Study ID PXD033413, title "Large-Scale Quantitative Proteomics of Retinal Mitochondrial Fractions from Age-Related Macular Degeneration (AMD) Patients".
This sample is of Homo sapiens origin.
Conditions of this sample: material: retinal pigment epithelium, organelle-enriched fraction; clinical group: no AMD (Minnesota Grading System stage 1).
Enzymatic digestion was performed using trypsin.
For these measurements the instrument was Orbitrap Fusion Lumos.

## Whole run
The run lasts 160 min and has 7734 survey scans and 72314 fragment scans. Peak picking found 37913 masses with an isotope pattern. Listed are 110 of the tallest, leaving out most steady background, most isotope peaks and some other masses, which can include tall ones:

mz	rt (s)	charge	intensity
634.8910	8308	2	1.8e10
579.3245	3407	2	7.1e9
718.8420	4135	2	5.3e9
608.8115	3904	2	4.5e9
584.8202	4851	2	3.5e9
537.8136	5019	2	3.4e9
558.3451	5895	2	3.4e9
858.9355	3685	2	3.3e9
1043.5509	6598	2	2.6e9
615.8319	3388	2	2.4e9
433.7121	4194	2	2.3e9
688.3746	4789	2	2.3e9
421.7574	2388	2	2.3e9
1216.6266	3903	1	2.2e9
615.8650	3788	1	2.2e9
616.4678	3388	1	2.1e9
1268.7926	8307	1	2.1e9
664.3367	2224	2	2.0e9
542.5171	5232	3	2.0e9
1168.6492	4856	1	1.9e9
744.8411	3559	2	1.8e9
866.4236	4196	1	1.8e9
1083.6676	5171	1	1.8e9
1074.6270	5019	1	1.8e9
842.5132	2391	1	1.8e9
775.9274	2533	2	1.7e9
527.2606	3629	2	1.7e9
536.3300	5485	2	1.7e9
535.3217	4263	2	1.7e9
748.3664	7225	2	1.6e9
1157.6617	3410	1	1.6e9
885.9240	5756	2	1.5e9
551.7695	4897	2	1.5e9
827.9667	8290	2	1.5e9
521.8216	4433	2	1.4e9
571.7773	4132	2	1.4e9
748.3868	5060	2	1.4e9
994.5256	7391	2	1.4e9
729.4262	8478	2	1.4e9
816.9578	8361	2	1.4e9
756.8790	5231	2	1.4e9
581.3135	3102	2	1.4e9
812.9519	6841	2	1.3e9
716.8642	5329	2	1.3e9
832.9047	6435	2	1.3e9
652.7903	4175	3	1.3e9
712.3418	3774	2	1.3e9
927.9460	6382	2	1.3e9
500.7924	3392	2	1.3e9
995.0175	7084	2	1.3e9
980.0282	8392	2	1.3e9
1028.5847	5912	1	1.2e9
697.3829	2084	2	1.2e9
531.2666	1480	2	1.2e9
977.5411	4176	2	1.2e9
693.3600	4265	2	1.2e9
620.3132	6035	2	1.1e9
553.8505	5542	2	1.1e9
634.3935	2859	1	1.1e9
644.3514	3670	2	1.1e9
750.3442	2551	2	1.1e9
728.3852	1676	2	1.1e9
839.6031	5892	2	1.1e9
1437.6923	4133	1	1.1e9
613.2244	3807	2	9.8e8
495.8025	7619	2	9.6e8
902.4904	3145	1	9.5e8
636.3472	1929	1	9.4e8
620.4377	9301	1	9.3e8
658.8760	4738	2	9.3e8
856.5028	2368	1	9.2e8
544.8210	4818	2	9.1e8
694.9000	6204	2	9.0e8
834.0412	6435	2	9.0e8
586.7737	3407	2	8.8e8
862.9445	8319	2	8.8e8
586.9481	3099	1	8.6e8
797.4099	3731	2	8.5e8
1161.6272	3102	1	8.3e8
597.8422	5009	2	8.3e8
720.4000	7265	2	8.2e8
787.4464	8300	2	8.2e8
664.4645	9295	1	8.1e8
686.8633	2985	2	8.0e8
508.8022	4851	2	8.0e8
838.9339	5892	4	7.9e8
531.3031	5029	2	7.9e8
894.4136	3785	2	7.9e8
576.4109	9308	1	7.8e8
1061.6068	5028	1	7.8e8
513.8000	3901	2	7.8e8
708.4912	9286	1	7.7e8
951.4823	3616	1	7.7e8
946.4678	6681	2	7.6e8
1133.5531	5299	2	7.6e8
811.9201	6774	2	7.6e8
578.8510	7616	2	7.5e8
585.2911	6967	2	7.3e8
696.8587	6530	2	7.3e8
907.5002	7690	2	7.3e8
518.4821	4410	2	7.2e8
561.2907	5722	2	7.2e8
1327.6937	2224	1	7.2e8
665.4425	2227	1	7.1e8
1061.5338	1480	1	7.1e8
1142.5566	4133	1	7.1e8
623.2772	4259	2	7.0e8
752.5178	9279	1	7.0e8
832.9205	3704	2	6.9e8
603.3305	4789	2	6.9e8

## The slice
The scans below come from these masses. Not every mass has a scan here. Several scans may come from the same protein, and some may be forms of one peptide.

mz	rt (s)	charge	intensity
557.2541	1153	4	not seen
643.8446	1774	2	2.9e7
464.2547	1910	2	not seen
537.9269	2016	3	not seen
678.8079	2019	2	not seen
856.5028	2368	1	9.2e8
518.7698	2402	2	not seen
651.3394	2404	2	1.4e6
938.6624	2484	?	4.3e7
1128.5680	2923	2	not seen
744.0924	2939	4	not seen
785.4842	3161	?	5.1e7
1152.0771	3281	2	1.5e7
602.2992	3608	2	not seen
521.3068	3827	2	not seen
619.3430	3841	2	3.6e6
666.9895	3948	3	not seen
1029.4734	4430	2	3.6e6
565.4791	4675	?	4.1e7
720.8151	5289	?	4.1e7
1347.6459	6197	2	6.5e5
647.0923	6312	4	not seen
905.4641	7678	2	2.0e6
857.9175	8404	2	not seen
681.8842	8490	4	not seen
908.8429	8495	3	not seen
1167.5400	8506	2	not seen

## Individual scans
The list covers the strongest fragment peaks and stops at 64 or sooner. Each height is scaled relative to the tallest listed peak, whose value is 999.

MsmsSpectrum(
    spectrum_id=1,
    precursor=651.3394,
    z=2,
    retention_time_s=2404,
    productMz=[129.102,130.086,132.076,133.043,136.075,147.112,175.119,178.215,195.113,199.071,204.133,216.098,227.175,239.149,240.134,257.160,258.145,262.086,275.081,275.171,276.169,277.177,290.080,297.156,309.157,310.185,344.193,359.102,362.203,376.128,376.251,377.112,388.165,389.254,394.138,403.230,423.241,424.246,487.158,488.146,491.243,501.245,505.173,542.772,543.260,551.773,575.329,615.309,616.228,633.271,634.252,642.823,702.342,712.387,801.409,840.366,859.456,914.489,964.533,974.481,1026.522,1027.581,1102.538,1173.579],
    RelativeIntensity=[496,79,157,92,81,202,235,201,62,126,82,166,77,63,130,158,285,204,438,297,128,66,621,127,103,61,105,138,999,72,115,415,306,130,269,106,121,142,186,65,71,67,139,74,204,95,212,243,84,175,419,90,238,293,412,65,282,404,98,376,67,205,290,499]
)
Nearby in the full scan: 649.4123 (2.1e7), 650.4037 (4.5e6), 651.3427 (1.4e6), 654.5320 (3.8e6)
Peak annotations: {"y1 +R": 175.12, "y2 +T": 276.17, "y3 +L": 389.25, "y4 +W": 575.33, "y5 +H": 712.39, "y6 +F": 859.46, "y7 +D": 974.48, "y8 +Q": 1102.54, "y8++": 551.77, "y9 +A": 1173.58, "b8": 1026.52, "y8-H2O++": 542.77, "y8-NH3++": 543.26, "b3-H2O": 310.19, "precursor-NH3++": 642.82}
Candidate peptides:
1. KAQDFHWLTR, probability 99%
Probably mixed in: NC(+57.02)IIVSPDAGGAK (2+, m/z 651.33): y1 147.11, b2 275.08, y3 275.17, b3 388.17, y5 403.23, b4 501.25, y7 615.31, y8 702.34, y9 801.41, y10 914.49, y11 1027.58

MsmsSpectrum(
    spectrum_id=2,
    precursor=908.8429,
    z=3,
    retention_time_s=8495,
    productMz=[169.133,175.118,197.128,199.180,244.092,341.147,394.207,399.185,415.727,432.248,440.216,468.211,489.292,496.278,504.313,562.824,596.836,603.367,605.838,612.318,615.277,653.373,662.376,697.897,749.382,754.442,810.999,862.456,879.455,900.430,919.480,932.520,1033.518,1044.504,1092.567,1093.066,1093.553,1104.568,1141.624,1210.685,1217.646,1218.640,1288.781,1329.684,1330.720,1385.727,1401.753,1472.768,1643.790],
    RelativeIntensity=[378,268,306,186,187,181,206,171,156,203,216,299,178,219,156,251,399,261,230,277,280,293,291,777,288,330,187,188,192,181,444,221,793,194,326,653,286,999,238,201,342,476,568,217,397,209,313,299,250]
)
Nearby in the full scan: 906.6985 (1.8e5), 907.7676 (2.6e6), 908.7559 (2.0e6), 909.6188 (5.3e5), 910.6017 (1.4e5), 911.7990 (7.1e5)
Peak annotations: {"y1 +R": 175.12, "y7": 749.38, "y8 +L": 862.46, "y9 +G": 919.48, "y10 +N": 1033.52, "y11 +A": 1104.57, "y12 +L": 1217.65, "y13 +L": 1330.72, "y14 +A": 1401.75, "b4": 504.31, "b5 +V": 603.37, "b7++ +PY": 432.25, "b10 +LFS": 1210.69, "b10++": 605.84, "b11++ +L": 662.38, "b12++ +A": 697.90, "b13++ +L": 754.44, "b14++ +L": 811.00, "b10-H2O++": 596.84, "b11-H2O++": 653.37, "int VP-CO": 169.13, "int VP": 197.13, "y12 iso1": 1218.64}
Candidate peptides:
1. LRPHVPYLFSLALLANGLTDLSSAR, probability 99%

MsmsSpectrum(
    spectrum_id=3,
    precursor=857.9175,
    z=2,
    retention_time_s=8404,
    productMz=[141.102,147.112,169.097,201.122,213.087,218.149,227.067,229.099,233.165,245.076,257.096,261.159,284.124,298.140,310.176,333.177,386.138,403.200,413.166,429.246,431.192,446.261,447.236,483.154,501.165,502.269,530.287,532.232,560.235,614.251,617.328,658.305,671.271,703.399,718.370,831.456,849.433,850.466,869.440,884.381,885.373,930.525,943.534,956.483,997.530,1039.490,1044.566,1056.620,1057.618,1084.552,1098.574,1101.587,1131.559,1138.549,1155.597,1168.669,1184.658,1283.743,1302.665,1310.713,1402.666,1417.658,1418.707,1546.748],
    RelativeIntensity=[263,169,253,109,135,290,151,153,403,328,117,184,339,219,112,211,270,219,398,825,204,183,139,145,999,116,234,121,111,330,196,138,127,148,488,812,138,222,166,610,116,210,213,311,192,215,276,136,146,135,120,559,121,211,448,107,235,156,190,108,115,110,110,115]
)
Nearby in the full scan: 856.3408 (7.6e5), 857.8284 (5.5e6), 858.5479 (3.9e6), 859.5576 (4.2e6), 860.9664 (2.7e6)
Peak annotations: {"y1 +K": 147.11, "y2 +A": 218.15, "y3 +D": 333.18, "y4 +I": 446.26, "y7 +SAV": 703.40, "y8 +F": 850.47, "y9 +F": 997.53, "y10 +T": 1098.57, "y11 +G": 1155.60, "y12 +F": 1302.67, "y14 +ED": 1546.75, "b2 +PA": 169.10, "b3 +E": 298.14, "b4 +D": 413.17, "b5 +F": 560.24, "y2-NH3": 201.12, "a2": 141.10}
Candidate peptides:
1. PAEDFGTFFSAVIDAK, probability 99%

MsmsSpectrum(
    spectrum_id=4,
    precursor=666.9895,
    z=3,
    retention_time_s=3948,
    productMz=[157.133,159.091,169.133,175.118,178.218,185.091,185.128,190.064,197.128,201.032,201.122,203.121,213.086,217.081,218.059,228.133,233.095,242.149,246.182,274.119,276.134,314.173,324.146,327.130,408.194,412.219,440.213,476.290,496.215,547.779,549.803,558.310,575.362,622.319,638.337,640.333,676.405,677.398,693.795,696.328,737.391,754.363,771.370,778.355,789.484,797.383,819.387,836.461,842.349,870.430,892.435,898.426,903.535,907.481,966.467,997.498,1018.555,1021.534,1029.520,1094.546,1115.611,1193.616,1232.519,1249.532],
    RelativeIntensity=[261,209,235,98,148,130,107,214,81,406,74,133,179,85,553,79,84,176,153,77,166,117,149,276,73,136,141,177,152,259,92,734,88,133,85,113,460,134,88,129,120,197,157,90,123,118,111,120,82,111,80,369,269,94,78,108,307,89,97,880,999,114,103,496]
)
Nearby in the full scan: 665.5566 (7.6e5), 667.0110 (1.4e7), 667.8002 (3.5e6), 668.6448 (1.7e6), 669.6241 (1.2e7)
Peak annotations: {"y4": 496.22, "y6 +TV": 696.33, "y7 +T": 797.38, "y8 +T": 898.43, "y9 +V": 997.50, "y10 +P": 1094.55, "y10++": 547.78, "y11 +V": 1193.62, "b2 +GC(+57.02)": 218.06, "a2": 190.06, "int AEI": 314.17}
Candidate peptides:
1. GC(+57.02)FQAEIVPVTTTVHD(-18.01)DK, probability 20%
2. GC(+57.02)FQAEIVPVTTTVHDD(-18.01)K, probability 20%

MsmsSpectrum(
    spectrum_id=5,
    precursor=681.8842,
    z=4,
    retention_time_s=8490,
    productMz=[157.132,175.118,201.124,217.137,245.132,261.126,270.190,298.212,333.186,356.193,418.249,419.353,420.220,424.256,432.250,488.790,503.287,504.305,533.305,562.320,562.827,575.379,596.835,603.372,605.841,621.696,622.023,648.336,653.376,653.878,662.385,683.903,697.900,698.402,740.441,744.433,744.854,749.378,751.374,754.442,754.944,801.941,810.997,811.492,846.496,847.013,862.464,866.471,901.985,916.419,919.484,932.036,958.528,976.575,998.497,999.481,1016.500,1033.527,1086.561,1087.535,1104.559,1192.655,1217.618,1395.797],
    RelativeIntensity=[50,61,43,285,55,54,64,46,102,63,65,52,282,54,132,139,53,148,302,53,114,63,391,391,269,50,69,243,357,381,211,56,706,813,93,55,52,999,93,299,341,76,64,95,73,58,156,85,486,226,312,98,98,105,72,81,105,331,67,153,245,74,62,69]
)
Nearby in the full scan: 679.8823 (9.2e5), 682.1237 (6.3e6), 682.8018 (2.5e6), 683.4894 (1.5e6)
The same neutral mass as scan 2, in a different charge state and at about the same time. Recurring here: scan 2's b12++, b13++, y1, y7, y8, y9, y10 and y11.
Peak annotations: {"y1 +R": 175.12, "y3 +SA": 333.19, "y4 +S": 420.22, "y5 +L": 533.31, "y6 +D": 648.34, "y7 +T": 749.38, "y8 +L": 862.46, "y9 +G": 919.48, "y10 +N": 1033.53, "y11 +A": 1104.56, "b2 +LR": 270.19, "b4 +PH": 504.31, "b5 +V": 603.37, "b7++ +PY": 432.25, "b8 +L": 976.58, "b8++": 488.79, "b9++ +F": 562.32, "b10++ +S": 605.84, "b11++ +L": 662.39, "b12++ +A": 697.90, "b13++ +L": 754.44, "b15++ +LA": 846.50, "b17++ +NG": 932.04, "b17+++": 621.70, "y10-NH3": 1016.50, "y11-H2O": 1086.56, "y11-NH3": 1087.54, "y17-NH3++": 866.47, "b10-H2O": 1192.66, "b10-H2O++": 596.84, "b11-H2O++": 653.38, "a5": 575.38, "int SL": 201.12, "int PY": 261.13, "int LAL": 298.21, "int LANG": 356.19, "b11-H2O++ iso1": 653.88, "b12++ iso1": 698.40, "b13++ iso1": 754.94}
Candidate peptides:
1. LRPHVPYLFSLALLANGLTDLSSAR, probability 99%

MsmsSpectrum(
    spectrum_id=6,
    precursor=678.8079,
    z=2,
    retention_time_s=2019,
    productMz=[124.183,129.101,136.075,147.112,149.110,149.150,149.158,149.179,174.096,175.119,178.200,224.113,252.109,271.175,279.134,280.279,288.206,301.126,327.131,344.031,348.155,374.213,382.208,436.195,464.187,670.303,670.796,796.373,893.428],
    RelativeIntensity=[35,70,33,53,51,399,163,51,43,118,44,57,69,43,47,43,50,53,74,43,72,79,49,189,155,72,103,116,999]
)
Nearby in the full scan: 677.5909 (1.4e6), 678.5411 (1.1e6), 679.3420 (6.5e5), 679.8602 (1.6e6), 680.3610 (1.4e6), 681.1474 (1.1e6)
Peak annotations: {"y1 +R": 175.12, "y4 +GAA": 374.21, "y7 +YC(+57.02)V": 796.37, "y8 +P": 893.43, "b3 +PDN": 327.13, "b4 +H": 464.19, "a4": 436.20, "int NH-CO": 224.11, "int NH": 252.11, "immonium Y": 136.08}
Candidate peptides:
1. PDNHPYC(+57.02)VGAAR, probability 90%

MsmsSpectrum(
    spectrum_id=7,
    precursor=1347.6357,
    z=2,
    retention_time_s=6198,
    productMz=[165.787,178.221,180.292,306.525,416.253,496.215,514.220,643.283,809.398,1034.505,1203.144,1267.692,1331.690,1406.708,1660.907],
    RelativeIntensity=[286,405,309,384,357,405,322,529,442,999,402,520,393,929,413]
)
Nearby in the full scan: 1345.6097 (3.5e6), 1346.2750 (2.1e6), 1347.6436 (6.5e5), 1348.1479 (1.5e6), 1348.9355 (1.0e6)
Peak annotations: {"y7": 809.40, "y10 +PGA": 1034.51, "y13 +PQF": 1406.71, "b4": 496.22, "b5 +F": 643.28}
Candidate peptides:
1. (-17.03)-QQQQFSSLDDKPQFPGASAEFIDK, probability 60%

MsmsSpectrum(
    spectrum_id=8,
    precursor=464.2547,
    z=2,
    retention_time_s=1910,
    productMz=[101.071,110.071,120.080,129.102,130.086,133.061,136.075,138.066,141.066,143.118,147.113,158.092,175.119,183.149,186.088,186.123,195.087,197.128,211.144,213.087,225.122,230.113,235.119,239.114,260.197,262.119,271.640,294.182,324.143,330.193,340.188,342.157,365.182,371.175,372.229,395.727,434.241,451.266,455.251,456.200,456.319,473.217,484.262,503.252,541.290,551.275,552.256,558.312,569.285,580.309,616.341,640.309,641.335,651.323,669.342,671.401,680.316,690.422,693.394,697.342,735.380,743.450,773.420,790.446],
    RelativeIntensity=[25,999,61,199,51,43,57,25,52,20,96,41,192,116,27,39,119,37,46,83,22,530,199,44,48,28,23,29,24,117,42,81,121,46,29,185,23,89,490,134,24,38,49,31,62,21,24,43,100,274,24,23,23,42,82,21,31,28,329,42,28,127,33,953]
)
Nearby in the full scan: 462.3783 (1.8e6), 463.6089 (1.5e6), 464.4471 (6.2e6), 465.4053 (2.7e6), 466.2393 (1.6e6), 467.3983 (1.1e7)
Peak annotations: {"y1 +R": 175.12, "y3 +YL": 451.27, "y4 +E": 580.31, "y5 +L": 693.39, "y6 +P": 790.45, "y6++": 395.73, "b2 +HP": 235.12, "b5 +LEY": 640.31, "y1-NH3": 158.09, "y3-NH3": 434.24, "y6-NH3": 773.42, "b3-H2O": 330.19, "b6-H2O": 735.38, "precursor-H2O++": 455.25, "int PL-CO": 183.15, "int PL": 211.14, "int PLE": 340.19, "int PLEY": 503.25, "immonium H": 110.07, "immonium Y": 136.08}
Candidate peptides:
1. HPLEYLR, probability 99%

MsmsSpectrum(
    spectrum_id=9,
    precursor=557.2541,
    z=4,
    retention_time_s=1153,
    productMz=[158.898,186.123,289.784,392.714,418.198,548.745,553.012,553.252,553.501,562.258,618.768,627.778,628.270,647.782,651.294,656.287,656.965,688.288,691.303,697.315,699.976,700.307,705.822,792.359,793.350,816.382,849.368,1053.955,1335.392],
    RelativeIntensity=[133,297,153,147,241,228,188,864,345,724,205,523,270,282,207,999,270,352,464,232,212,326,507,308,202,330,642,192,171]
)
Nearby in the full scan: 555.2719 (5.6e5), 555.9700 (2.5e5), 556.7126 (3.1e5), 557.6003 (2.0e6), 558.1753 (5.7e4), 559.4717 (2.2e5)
Peak annotations: {"y4": 418.20, "y6 +GS": 562.26, "y7 +E": 691.30, "y8 +T": 792.36, "y9 +G": 849.37, "y13++": 627.78, "y14++ +G": 656.29, "y15++ +V": 705.82, "y20+++": 656.97, "y21+++ +E": 699.98, "b6": 688.29, "b7 +K": 816.38, "y13-H2O++": 618.77, "y14-NH3++": 647.78, "y15-NH3++": 697.32, "int GK": 186.12, "y21+++ iso1": 700.31}
Candidate peptides:
1. KEDEEGKVGPGNHGTEGSGGER, probability 99%

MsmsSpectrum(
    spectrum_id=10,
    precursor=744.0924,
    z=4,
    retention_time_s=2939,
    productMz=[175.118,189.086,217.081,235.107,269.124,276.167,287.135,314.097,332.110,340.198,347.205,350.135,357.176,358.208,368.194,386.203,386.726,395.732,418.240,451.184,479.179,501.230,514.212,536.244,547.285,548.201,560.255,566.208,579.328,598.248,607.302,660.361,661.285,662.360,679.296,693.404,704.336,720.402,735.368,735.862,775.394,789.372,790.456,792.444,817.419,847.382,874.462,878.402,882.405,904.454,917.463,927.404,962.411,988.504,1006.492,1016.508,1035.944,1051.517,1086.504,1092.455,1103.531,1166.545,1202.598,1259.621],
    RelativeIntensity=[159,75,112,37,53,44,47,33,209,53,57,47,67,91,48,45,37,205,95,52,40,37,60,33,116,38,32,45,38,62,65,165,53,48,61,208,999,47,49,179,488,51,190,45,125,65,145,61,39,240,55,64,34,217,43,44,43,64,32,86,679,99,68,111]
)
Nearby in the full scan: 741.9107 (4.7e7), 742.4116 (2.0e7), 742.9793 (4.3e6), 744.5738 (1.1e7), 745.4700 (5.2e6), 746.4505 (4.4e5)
Peak annotations: {"y7": 693.40, "y7++": 347.21, "y8 +P": 790.46, "y8++": 395.73, "b3 +LEN": 357.18, "b6 +IHL": 720.40, "b15++": 847.38, "b16++ +C(+57.02)": 927.40, "b19++ +SEN": 1092.46, "y6-NH3": 579.33, "y10-NH3": 1016.51}
Candidate peptides:
1. LENIHLAGQMMHC(+57.02)SAC(+57.02)SENPPAGIAHK, probability 60%
Probably mixed in: AGTGVDNVDLEAATR (2+, m/z 744.87): y1 175.12, y2 276.17, b4 287.14, b5 386.20, y4 418.24, b6 501.23, y5 547.29, y7 775.39, y8 874.46, y9 988.50, y10 1103.53, y11 1202.60, y12 1259.62

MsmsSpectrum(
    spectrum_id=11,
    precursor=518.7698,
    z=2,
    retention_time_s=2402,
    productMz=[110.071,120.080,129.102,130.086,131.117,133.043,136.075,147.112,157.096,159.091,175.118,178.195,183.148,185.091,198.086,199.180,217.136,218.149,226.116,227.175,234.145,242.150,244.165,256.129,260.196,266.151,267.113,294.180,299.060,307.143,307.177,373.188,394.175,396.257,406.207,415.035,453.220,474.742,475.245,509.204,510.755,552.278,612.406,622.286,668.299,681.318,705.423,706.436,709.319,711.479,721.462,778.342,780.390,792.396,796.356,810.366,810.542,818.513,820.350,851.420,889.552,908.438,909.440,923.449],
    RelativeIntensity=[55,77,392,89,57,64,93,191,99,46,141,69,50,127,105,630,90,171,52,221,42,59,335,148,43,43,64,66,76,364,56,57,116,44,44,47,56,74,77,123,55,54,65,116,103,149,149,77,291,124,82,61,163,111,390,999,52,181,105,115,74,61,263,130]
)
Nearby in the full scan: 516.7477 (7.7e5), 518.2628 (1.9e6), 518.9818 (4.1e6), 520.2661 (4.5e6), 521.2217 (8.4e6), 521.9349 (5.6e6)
Peak annotations: {"y1 +K": 147.11, "y2 +S": 234.15, "y3 +C(+57.02)": 394.18, "y4 +D": 509.20, "y5 +L": 622.29, "y6 +S": 709.32, "y7 +T": 810.37, "y8 +L": 923.45, "b2 +LL": 227.18, "y1-H2O": 129.10, "y1-NH3": 130.09, "y8-H2O++": 453.22, "a2": 199.18, "immonium C(cam)": 133.04}
Candidate peptides:
1. LLTSLDC(+57.02)SK, probability 99%

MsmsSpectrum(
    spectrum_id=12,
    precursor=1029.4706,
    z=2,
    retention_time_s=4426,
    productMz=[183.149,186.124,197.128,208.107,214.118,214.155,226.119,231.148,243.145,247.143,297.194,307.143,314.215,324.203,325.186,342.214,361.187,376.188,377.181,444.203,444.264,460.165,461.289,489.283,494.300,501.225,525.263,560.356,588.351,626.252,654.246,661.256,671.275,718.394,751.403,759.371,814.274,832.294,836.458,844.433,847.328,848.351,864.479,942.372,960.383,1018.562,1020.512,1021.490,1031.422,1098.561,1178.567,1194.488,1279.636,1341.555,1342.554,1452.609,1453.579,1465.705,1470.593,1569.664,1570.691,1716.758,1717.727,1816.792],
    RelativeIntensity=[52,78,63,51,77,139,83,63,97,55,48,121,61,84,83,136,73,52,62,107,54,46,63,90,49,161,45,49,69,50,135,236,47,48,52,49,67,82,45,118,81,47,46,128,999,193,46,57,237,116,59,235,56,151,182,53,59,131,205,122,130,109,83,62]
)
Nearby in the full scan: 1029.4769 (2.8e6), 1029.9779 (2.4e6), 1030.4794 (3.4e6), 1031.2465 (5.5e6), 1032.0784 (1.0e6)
Peak annotations: {"y2 +C(+57.02)K": 307.14, "y3 +H": 444.20, "y4 +G": 501.23, "y5 +C(+57.02)": 661.26, "y6 +W": 847.33, "y7 +P(+15.99)": 960.38, "y8 +A": 1031.42, "y9 +Y": 1194.49, "y10 +F": 1341.56, "y10++": 671.28, "y11 +E": 1470.59, "y12 +V": 1569.66, "b2 +KN": 243.15, "b3 +V": 342.21, "b4 +F": 489.28, "b5 +V": 588.35, "b9": 1098.56, "y11-NH3": 1453.58, "b2-NH3": 226.12, "b3-H2O": 324.20, "b3-NH3": 325.19, "a3": 314.22, "a4": 461.29, "a5": 560.36, "int NV-CO": 186.12, "int NV": 214.12, "int VF": 247.14, "int NVF": 361.19, "int FVE": 376.19, "int P(+15.99)WC(+57.02)": 460.17, "int P(+15.99)WC(+57.02)GH": 654.25, "int P(+15.99)WC(+57.02)GHC(+57.02)": 814.27, "y10 iso1": 1342.55}
Candidate peptides:
1. KNVFVEFYAP(+15.99)WC(+57.02)GHC(+57.02)K, probability 50%
2. KNVFVEFYAPW(+15.99)C(+57.02)GHC(+57.02)K, probability 40%

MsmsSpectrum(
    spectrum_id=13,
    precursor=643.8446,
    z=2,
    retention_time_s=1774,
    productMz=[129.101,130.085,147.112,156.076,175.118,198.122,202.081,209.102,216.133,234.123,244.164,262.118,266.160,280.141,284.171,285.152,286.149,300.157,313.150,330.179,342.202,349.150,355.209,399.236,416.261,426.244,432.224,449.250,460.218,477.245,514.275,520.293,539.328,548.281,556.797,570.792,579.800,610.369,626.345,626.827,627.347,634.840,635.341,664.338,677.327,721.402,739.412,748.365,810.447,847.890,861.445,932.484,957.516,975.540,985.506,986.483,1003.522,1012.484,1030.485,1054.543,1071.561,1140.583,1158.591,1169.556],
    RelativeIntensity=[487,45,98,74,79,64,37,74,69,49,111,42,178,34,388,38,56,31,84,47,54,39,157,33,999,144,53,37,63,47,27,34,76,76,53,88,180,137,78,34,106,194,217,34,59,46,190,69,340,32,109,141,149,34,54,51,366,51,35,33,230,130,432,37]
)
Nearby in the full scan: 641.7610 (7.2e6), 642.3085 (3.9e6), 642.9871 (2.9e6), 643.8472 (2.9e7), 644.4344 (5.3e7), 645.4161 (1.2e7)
Peak annotations: {"y1 +K": 147.11, "y2 +H": 284.17, "y3 +A": 355.21, "y4 +A": 426.24, "y5 +L": 539.33, "y6 +A": 610.37, "y7 +E": 739.41, "y8 +A": 810.45, "y9 +F": 957.52, "y10 +N": 1071.56, "y11 +S": 1158.59, "y11++": 579.80, "b2 +KS": 216.13, "b3 +N": 330.18, "b4 +F": 477.25, "b5 +A": 548.28, "b6 +E": 677.33, "b7 +A": 748.37, "b8 +L": 861.45, "b9 +A": 932.48, "b10 +A": 1003.52, "b11 +H": 1140.58, "b11++": 570.79, "y1-H2O": 129.10, "y1-NH3": 130.09, "y2-H2O": 266.16, "y7-H2O": 721.40, "y10-NH3": 1054.54, "b2-H2O": 198.12, "b3-NH3": 313.15, "b4-NH3": 460.22, "b10-H2O": 985.51, "b10-NH3": 986.48, "a4": 449.25, "precursor-H2O++": 634.84, "precursor-NH3++": 635.34, "int SN": 202.08, "int AH": 209.10, "int NF-CO": 234.12, "int NF": 262.12, "int AAH": 280.14, "int SNF": 349.15}
Candidate peptides:
1. KSNFAEALAAHK, probability 99%

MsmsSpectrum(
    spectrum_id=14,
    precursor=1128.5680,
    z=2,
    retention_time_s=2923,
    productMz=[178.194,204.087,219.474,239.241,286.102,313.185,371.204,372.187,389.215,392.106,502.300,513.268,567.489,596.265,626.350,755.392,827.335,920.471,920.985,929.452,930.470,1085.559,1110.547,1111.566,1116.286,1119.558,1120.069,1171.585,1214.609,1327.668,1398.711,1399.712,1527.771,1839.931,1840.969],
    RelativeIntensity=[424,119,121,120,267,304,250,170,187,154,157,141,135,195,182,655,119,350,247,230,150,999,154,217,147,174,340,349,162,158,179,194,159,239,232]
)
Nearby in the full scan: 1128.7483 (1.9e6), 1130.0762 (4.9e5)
Peak annotations: {"y3 +QNK": 389.22, "y4 +I": 502.30, "y10": 1085.56, "y11 +E": 1214.61, "y12 +L": 1327.67, "y13 +A": 1398.71, "y14 +E": 1527.77, "y17 +PSK": 1839.93, "y17++": 920.47, "b9": 929.45, "b11 +LE": 1171.59, "y3-H2O": 371.20, "y3-NH3": 372.19, "y14-H2O++": 755.39, "b3-H2O": 286.10, "b10-NH3++": 513.27, "precursor-H2O++": 1119.56, "precursor-NH3++": 1120.07, "int PSK": 313.19, "int PSKEAL": 626.35, "y13 iso1": 1399.71}
Candidate peptides:
1. ESSLPSKEALEPSGENVIQNK, probability 90%

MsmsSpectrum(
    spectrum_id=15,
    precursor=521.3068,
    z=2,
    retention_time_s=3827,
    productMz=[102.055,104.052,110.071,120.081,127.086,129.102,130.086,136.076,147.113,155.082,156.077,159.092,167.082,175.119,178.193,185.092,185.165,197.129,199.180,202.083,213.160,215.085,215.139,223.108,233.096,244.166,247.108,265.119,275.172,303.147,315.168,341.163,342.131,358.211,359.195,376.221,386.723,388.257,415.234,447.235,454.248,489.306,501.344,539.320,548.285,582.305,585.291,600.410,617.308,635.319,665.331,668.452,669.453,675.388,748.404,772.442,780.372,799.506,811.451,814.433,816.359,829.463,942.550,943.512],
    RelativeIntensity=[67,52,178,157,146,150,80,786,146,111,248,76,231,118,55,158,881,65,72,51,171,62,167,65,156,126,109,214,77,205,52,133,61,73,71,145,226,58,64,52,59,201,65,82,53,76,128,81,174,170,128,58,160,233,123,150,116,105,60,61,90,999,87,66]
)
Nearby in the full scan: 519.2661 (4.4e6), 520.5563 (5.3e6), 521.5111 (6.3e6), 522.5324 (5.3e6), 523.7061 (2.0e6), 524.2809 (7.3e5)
Peak annotations: {"y1 +K": 147.11, "y3 +QT": 376.22, "y4 +I": 489.31, "y5 +W": 675.39, "y6 +P": 772.44, "y6++": 386.72, "y7 +G": 829.46, "y7++": 415.23, "y8 +I": 942.55, "b2 +VI": 213.16, "y1-H2O": 129.10, "y1-NH3": 130.09, "y3-H2O": 358.21, "y3-NH3": 359.20, "y7-H2O": 811.45, "a2": 185.17, "int GPW": 341.16, "int IGPW": 454.25, "immonium W": 159.09}
Candidate peptides:
1. VIGPWIQTK, probability 99%

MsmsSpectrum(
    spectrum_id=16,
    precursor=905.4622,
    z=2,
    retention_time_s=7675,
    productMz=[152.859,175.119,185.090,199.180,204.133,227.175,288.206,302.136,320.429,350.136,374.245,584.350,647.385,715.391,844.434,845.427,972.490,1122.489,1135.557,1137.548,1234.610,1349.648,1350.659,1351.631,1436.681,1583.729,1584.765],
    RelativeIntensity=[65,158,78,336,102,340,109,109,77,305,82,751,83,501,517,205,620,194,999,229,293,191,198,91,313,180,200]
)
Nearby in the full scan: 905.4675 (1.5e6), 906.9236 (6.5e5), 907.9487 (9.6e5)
Peak annotations: {"y1 +R": 175.12, "y2 +L": 288.21, "y5 +PAQ": 584.35, "y6 +M": 715.39, "y7 +E": 844.43, "y8 +Q": 972.49, "y9 +Y": 1135.56, "y11 +DV": 1349.65, "y12 +S": 1436.68, "b2 +LL": 227.18, "b3 +F": 374.25, "a2": 199.18, "int SDV": 302.14, "int FSD": 350.14, "y11 iso1": 1350.66}
Candidate peptides:
1. LLFSDVYQEMPAQLR, probability 99%

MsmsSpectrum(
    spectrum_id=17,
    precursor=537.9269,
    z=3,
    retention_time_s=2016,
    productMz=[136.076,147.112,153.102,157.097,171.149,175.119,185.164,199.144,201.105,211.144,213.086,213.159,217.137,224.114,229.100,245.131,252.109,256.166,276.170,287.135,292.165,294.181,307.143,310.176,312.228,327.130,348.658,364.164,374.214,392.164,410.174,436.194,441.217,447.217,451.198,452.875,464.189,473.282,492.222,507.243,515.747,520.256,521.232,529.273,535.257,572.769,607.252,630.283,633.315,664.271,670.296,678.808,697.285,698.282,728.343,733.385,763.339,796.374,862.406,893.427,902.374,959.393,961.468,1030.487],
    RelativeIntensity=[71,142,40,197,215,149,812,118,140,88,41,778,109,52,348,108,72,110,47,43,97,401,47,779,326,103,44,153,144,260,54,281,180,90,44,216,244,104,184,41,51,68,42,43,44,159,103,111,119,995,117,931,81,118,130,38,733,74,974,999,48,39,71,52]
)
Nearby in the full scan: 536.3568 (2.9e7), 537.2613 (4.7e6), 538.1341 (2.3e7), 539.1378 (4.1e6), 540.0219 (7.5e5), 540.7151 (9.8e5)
Relative to scan 6, the neutral mass is about 255.16 Da heavier. The peaks in common include that scan's y1, y4, y7 and y8.
Peak annotations: {"y1 +R": 175.12, "y4 +GAA": 374.21, "y5 +V": 473.28, "y6 +C(+57.02)": 633.32, "y7 +Y": 796.37, "y8 +P": 893.43, "y8++": 447.22, "y9 +H": 1030.49, "y9++": 515.75, "y10++ +N": 572.77, "y11++ +D": 630.28, "y12++ +P": 678.81, "y12+++": 452.88, "y13++ +V": 728.34, "b2 +GV": 157.10, "b3 +V": 256.17, "y12-NH3++": 670.30, "int PDN": 327.13, "int PDNH": 464.19, "immonium Y": 136.08}
Candidate peptides:
1. GVVPDNHPYC(+57.02)VGAAR, probability 99%

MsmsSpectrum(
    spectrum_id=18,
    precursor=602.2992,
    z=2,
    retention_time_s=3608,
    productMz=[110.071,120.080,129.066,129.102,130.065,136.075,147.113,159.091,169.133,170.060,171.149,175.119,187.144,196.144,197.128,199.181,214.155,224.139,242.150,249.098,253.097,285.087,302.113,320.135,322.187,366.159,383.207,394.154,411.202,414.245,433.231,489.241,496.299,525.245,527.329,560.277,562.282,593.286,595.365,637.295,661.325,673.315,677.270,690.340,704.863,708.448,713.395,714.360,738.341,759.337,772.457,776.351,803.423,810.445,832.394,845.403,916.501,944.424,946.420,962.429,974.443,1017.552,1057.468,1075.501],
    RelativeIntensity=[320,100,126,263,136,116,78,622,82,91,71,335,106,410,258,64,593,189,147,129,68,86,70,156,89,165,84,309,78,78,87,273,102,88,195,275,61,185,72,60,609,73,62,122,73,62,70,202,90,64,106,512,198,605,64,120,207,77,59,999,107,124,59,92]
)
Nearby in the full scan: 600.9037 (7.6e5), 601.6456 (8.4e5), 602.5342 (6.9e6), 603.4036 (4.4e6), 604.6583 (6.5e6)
Peak annotations: {"y1 +R": 175.12, "y4 +PAA": 414.25, "y5 +I": 527.33, "y7 +AD": 713.40, "y8 +P": 810.45, "b3 +C(+39.99)IH": 394.15, "b6 +PAD": 677.27, "a3": 366.16, "immonium H": 110.07}
Candidate peptides:
1. C(+39.99)IHPADIPAAR, probability 70%

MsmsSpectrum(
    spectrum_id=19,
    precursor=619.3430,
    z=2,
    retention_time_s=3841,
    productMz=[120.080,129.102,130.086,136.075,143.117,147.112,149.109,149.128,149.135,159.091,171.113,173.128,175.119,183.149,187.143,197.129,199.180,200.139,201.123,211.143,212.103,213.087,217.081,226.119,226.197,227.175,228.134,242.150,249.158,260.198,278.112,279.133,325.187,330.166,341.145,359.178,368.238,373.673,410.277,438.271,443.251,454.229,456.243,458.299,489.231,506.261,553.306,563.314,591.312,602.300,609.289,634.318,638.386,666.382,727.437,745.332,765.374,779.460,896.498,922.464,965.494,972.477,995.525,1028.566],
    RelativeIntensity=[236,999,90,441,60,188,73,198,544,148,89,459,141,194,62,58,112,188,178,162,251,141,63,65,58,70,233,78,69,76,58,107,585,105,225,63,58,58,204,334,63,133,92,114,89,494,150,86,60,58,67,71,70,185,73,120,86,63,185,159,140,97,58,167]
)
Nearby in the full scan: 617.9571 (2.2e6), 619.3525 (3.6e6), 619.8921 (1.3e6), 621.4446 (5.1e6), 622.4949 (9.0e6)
Peak annotations: no assignments
Candidate peptides: none found

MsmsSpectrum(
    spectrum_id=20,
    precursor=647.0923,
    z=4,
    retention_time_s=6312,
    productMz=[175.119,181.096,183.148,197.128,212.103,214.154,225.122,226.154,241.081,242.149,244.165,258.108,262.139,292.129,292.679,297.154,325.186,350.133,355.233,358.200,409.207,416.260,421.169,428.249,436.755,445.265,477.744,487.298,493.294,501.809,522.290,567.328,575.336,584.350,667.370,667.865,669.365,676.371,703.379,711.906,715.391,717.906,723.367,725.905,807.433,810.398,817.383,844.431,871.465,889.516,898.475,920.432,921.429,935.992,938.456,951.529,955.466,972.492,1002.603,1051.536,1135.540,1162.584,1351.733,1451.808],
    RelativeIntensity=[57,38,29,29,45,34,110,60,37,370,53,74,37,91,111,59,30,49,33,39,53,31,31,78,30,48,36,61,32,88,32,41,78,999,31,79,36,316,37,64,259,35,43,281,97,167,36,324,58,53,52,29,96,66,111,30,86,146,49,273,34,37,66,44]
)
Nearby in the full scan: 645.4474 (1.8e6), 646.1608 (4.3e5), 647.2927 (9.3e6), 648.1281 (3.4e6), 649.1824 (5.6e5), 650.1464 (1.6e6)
Relative to scan 16, the neutral mass is about 775.43 Da heavier. Recurring here: that scan's y1, y5, y6, y7 and y8. Shifted by that mass: scan 16's b2 to 1002.60 (b9 here).
Peak annotations: {"y1 +R": 175.12, "y3 +QL": 416.26, "y4 +A": 487.30, "y5 +P": 584.35, "y5++": 292.68, "y6 +M": 715.39, "y6++": 358.20, "y7 +E": 844.43, "y8 +Q": 972.49, "b2 +KP": 226.15, "b8": 889.52, "b8++": 445.27, "b9 +L": 1002.60, "b9++": 501.81, "b10++ +F": 575.34, "b12 +SD": 1351.73, "b12++": 676.37, "b13++ +V": 725.91, "b14++ +Y": 807.43, "b15++ +Q": 871.47, "b16++ +E": 935.99, "y5-NH3": 567.33, "y8-NH3": 955.47, "y8-H2O++": 477.74, "b8-NH3++": 436.76, "b9-NH3++": 493.29, "b12-H2O++": 667.37, "int PN": 212.10, "int QL-CO": 214.15, "int QL": 242.15, "int QE": 258.11, "int YQ": 292.13, "int PAQ": 297.15, "int PNL": 325.19, "int FSD": 350.13, "int YQE": 421.17}
Candidate peptides:
1. KPKPNPNLLFSDVYQEMPAQLR, probability 99%

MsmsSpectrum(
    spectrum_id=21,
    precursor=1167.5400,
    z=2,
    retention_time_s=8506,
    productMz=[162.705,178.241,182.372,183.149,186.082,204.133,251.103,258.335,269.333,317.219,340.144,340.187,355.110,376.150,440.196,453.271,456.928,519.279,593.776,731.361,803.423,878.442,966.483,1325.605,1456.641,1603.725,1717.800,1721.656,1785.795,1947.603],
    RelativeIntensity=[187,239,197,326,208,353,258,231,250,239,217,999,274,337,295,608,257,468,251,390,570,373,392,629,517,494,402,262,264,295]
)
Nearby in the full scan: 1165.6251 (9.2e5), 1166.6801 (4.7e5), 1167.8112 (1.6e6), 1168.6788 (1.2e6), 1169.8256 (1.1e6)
Peak annotations: {"y2 +GK": 204.13, "y3 +L": 317.22, "y5 +SD": 519.28, "y8 +GNI": 803.42, "y9 +Y": 966.48, "y12 +AQC(+57.02)": 1325.61, "y13 +M": 1456.64, "y14 +F": 1603.73, "b3 +DYP": 376.15, "b6 +LEL": 731.36, "b7 +F": 878.44, "a2": 251.10, "int PLE": 340.19, "int PLEL": 453.27}
Candidate peptides:
1. DYPLELFMAQC(+57.02)YGNISDLGK, probability 90%

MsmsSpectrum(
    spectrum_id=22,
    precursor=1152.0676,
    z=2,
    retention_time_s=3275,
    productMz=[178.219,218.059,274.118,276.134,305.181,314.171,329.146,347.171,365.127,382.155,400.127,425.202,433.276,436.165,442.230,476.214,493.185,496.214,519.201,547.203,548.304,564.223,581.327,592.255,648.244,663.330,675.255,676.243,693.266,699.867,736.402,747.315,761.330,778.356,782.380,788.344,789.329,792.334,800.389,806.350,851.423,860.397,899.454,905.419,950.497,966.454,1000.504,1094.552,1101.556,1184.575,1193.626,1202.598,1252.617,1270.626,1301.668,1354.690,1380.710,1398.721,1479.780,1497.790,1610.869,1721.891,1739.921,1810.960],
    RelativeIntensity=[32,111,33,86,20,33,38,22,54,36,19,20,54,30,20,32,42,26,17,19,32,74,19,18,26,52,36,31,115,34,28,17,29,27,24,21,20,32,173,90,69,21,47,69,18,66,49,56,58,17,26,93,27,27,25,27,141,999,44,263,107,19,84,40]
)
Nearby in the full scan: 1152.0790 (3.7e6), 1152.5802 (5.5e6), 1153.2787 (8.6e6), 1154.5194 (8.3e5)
Peak annotations: {"y3 +GTK": 305.18, "y4 +K": 433.28, "y5 +D": 548.30, "y6 +D": 663.33, "y7 +H": 800.39, "y8 +V": 899.45, "y9 +T": 1000.50, "y12 +VTT": 1301.67, "y13 +P": 1398.72, "y13++": 699.87, "y14 +V": 1497.79, "y15 +I": 1610.87, "y16 +E": 1739.92, "y17 +A": 1810.96, "b2 +GC(+57.02)": 218.06, "b3 +F": 365.13, "b4 +Q": 493.19, "b5 +A": 564.22, "b6 +E": 693.27, "b7 +I": 806.35, "b8 +V": 905.42, "y7-H2O": 782.38, "y13-H2O": 1380.71, "y14-H2O": 1479.78, "y16-H2O": 1721.89, "b6-H2O": 675.26, "b6-NH3": 676.24, "b7-H2O": 788.34, "b7-NH3": 789.33, "b11-H2O": 1184.58, "a7": 778.36, "int FQ": 276.13, "int AEI": 314.17, "int QAE": 329.15, "int FQA": 347.17, "int C(+57.02)FQ": 436.17, "int QAEI": 442.23, "int FQAE": 476.21, "int HDDK": 496.21}
Candidate peptides:
1. GC(+57.02)FQAEIVPVTTTVHDDKGTK, probability 99%

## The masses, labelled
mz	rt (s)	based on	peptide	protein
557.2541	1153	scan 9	KEDEEGKVGPGNHGTEGSGGER	SEC62
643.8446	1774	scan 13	KSNFAEALAAHK	P4HB
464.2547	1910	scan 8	HPLEYLR	NARS2
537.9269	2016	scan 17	GVVPDNHPYC(+57.02)VGAAR	HACL1
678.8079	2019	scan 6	PDNHPYC(+57.02)VGAAR	HACL1
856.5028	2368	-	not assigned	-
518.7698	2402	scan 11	LLTSLDC(+57.02)SK	KCTD4
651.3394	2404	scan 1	KAQDFHWLTR	HACL1
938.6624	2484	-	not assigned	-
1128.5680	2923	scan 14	ESSLPSKEALEPSGENVIQNK	ERLIN1
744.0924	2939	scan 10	LENIHLAGQMMHC(+57.02)SAC(+57.02)SENPPAGIAHK (uncertain)	NBAS, if the peptide is right
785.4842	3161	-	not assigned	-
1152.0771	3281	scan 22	GC(+57.02)FQAEIVPVTTTVHDDKGTK	ACAA1
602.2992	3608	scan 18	C(+39.99)IHPADIPAAR (uncertain)	THNSL1, if the peptide is right
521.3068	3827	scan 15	VIGPWIQTK	ACTN1
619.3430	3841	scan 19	not assigned	-
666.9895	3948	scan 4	GC(+57.02)FQAEIVPVTTTVHD(-18.01)DK (only a guess)	ACAA1, if the peptide is right
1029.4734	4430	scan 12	KNVFVEFYAP(+15.99)WC(+57.02)GHC(+57.02)K (site uncertain)	P4HB
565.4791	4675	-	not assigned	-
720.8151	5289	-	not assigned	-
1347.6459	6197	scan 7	(-17.03)-QQQQFSSLDDKPQFPGASAEFIDK (uncertain)	BCKDHA, if the peptide is right
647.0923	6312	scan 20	KPKPNPNLLFSDVYQEMPAQLR	BCKDHA
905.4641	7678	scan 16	LLFSDVYQEMPAQLR	BCKDHA
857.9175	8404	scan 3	PAEDFGTFFSAVIDAK	ALDH4A1
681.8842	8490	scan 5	LRPHVPYLFSLALLANGLTDLSSAR	SLC16A8
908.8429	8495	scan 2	LRPHVPYLFSLALLANGLTDLSSAR	SLC16A8
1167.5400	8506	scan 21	DYPLELFMAQC(+57.02)YGNISDLGK	BCKDHA

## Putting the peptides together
- Scans 1, 6 and 17: 3 peptides of 2-hydroxyacyl-CoA lyase 1 (HACL1, Q9UJ83). These scans cover residues 252-266 and 566-575 of its 578 residues.
- Scans 12 and 13: 2 peptides of Protein disulfide-isomerase (P4HB, P07237). These scans cover residues 31-42 and 386-401 of its 508 residues.
- Scans 16, 20 and 21: 3 peptides of 2-oxoisovalerate dehydrogenase subunit alpha, mitochondrial (BCKDHA, P12694). These scans cover residues 168-187 and 400-421 of its 445 residues. Scan 7 may belong here too.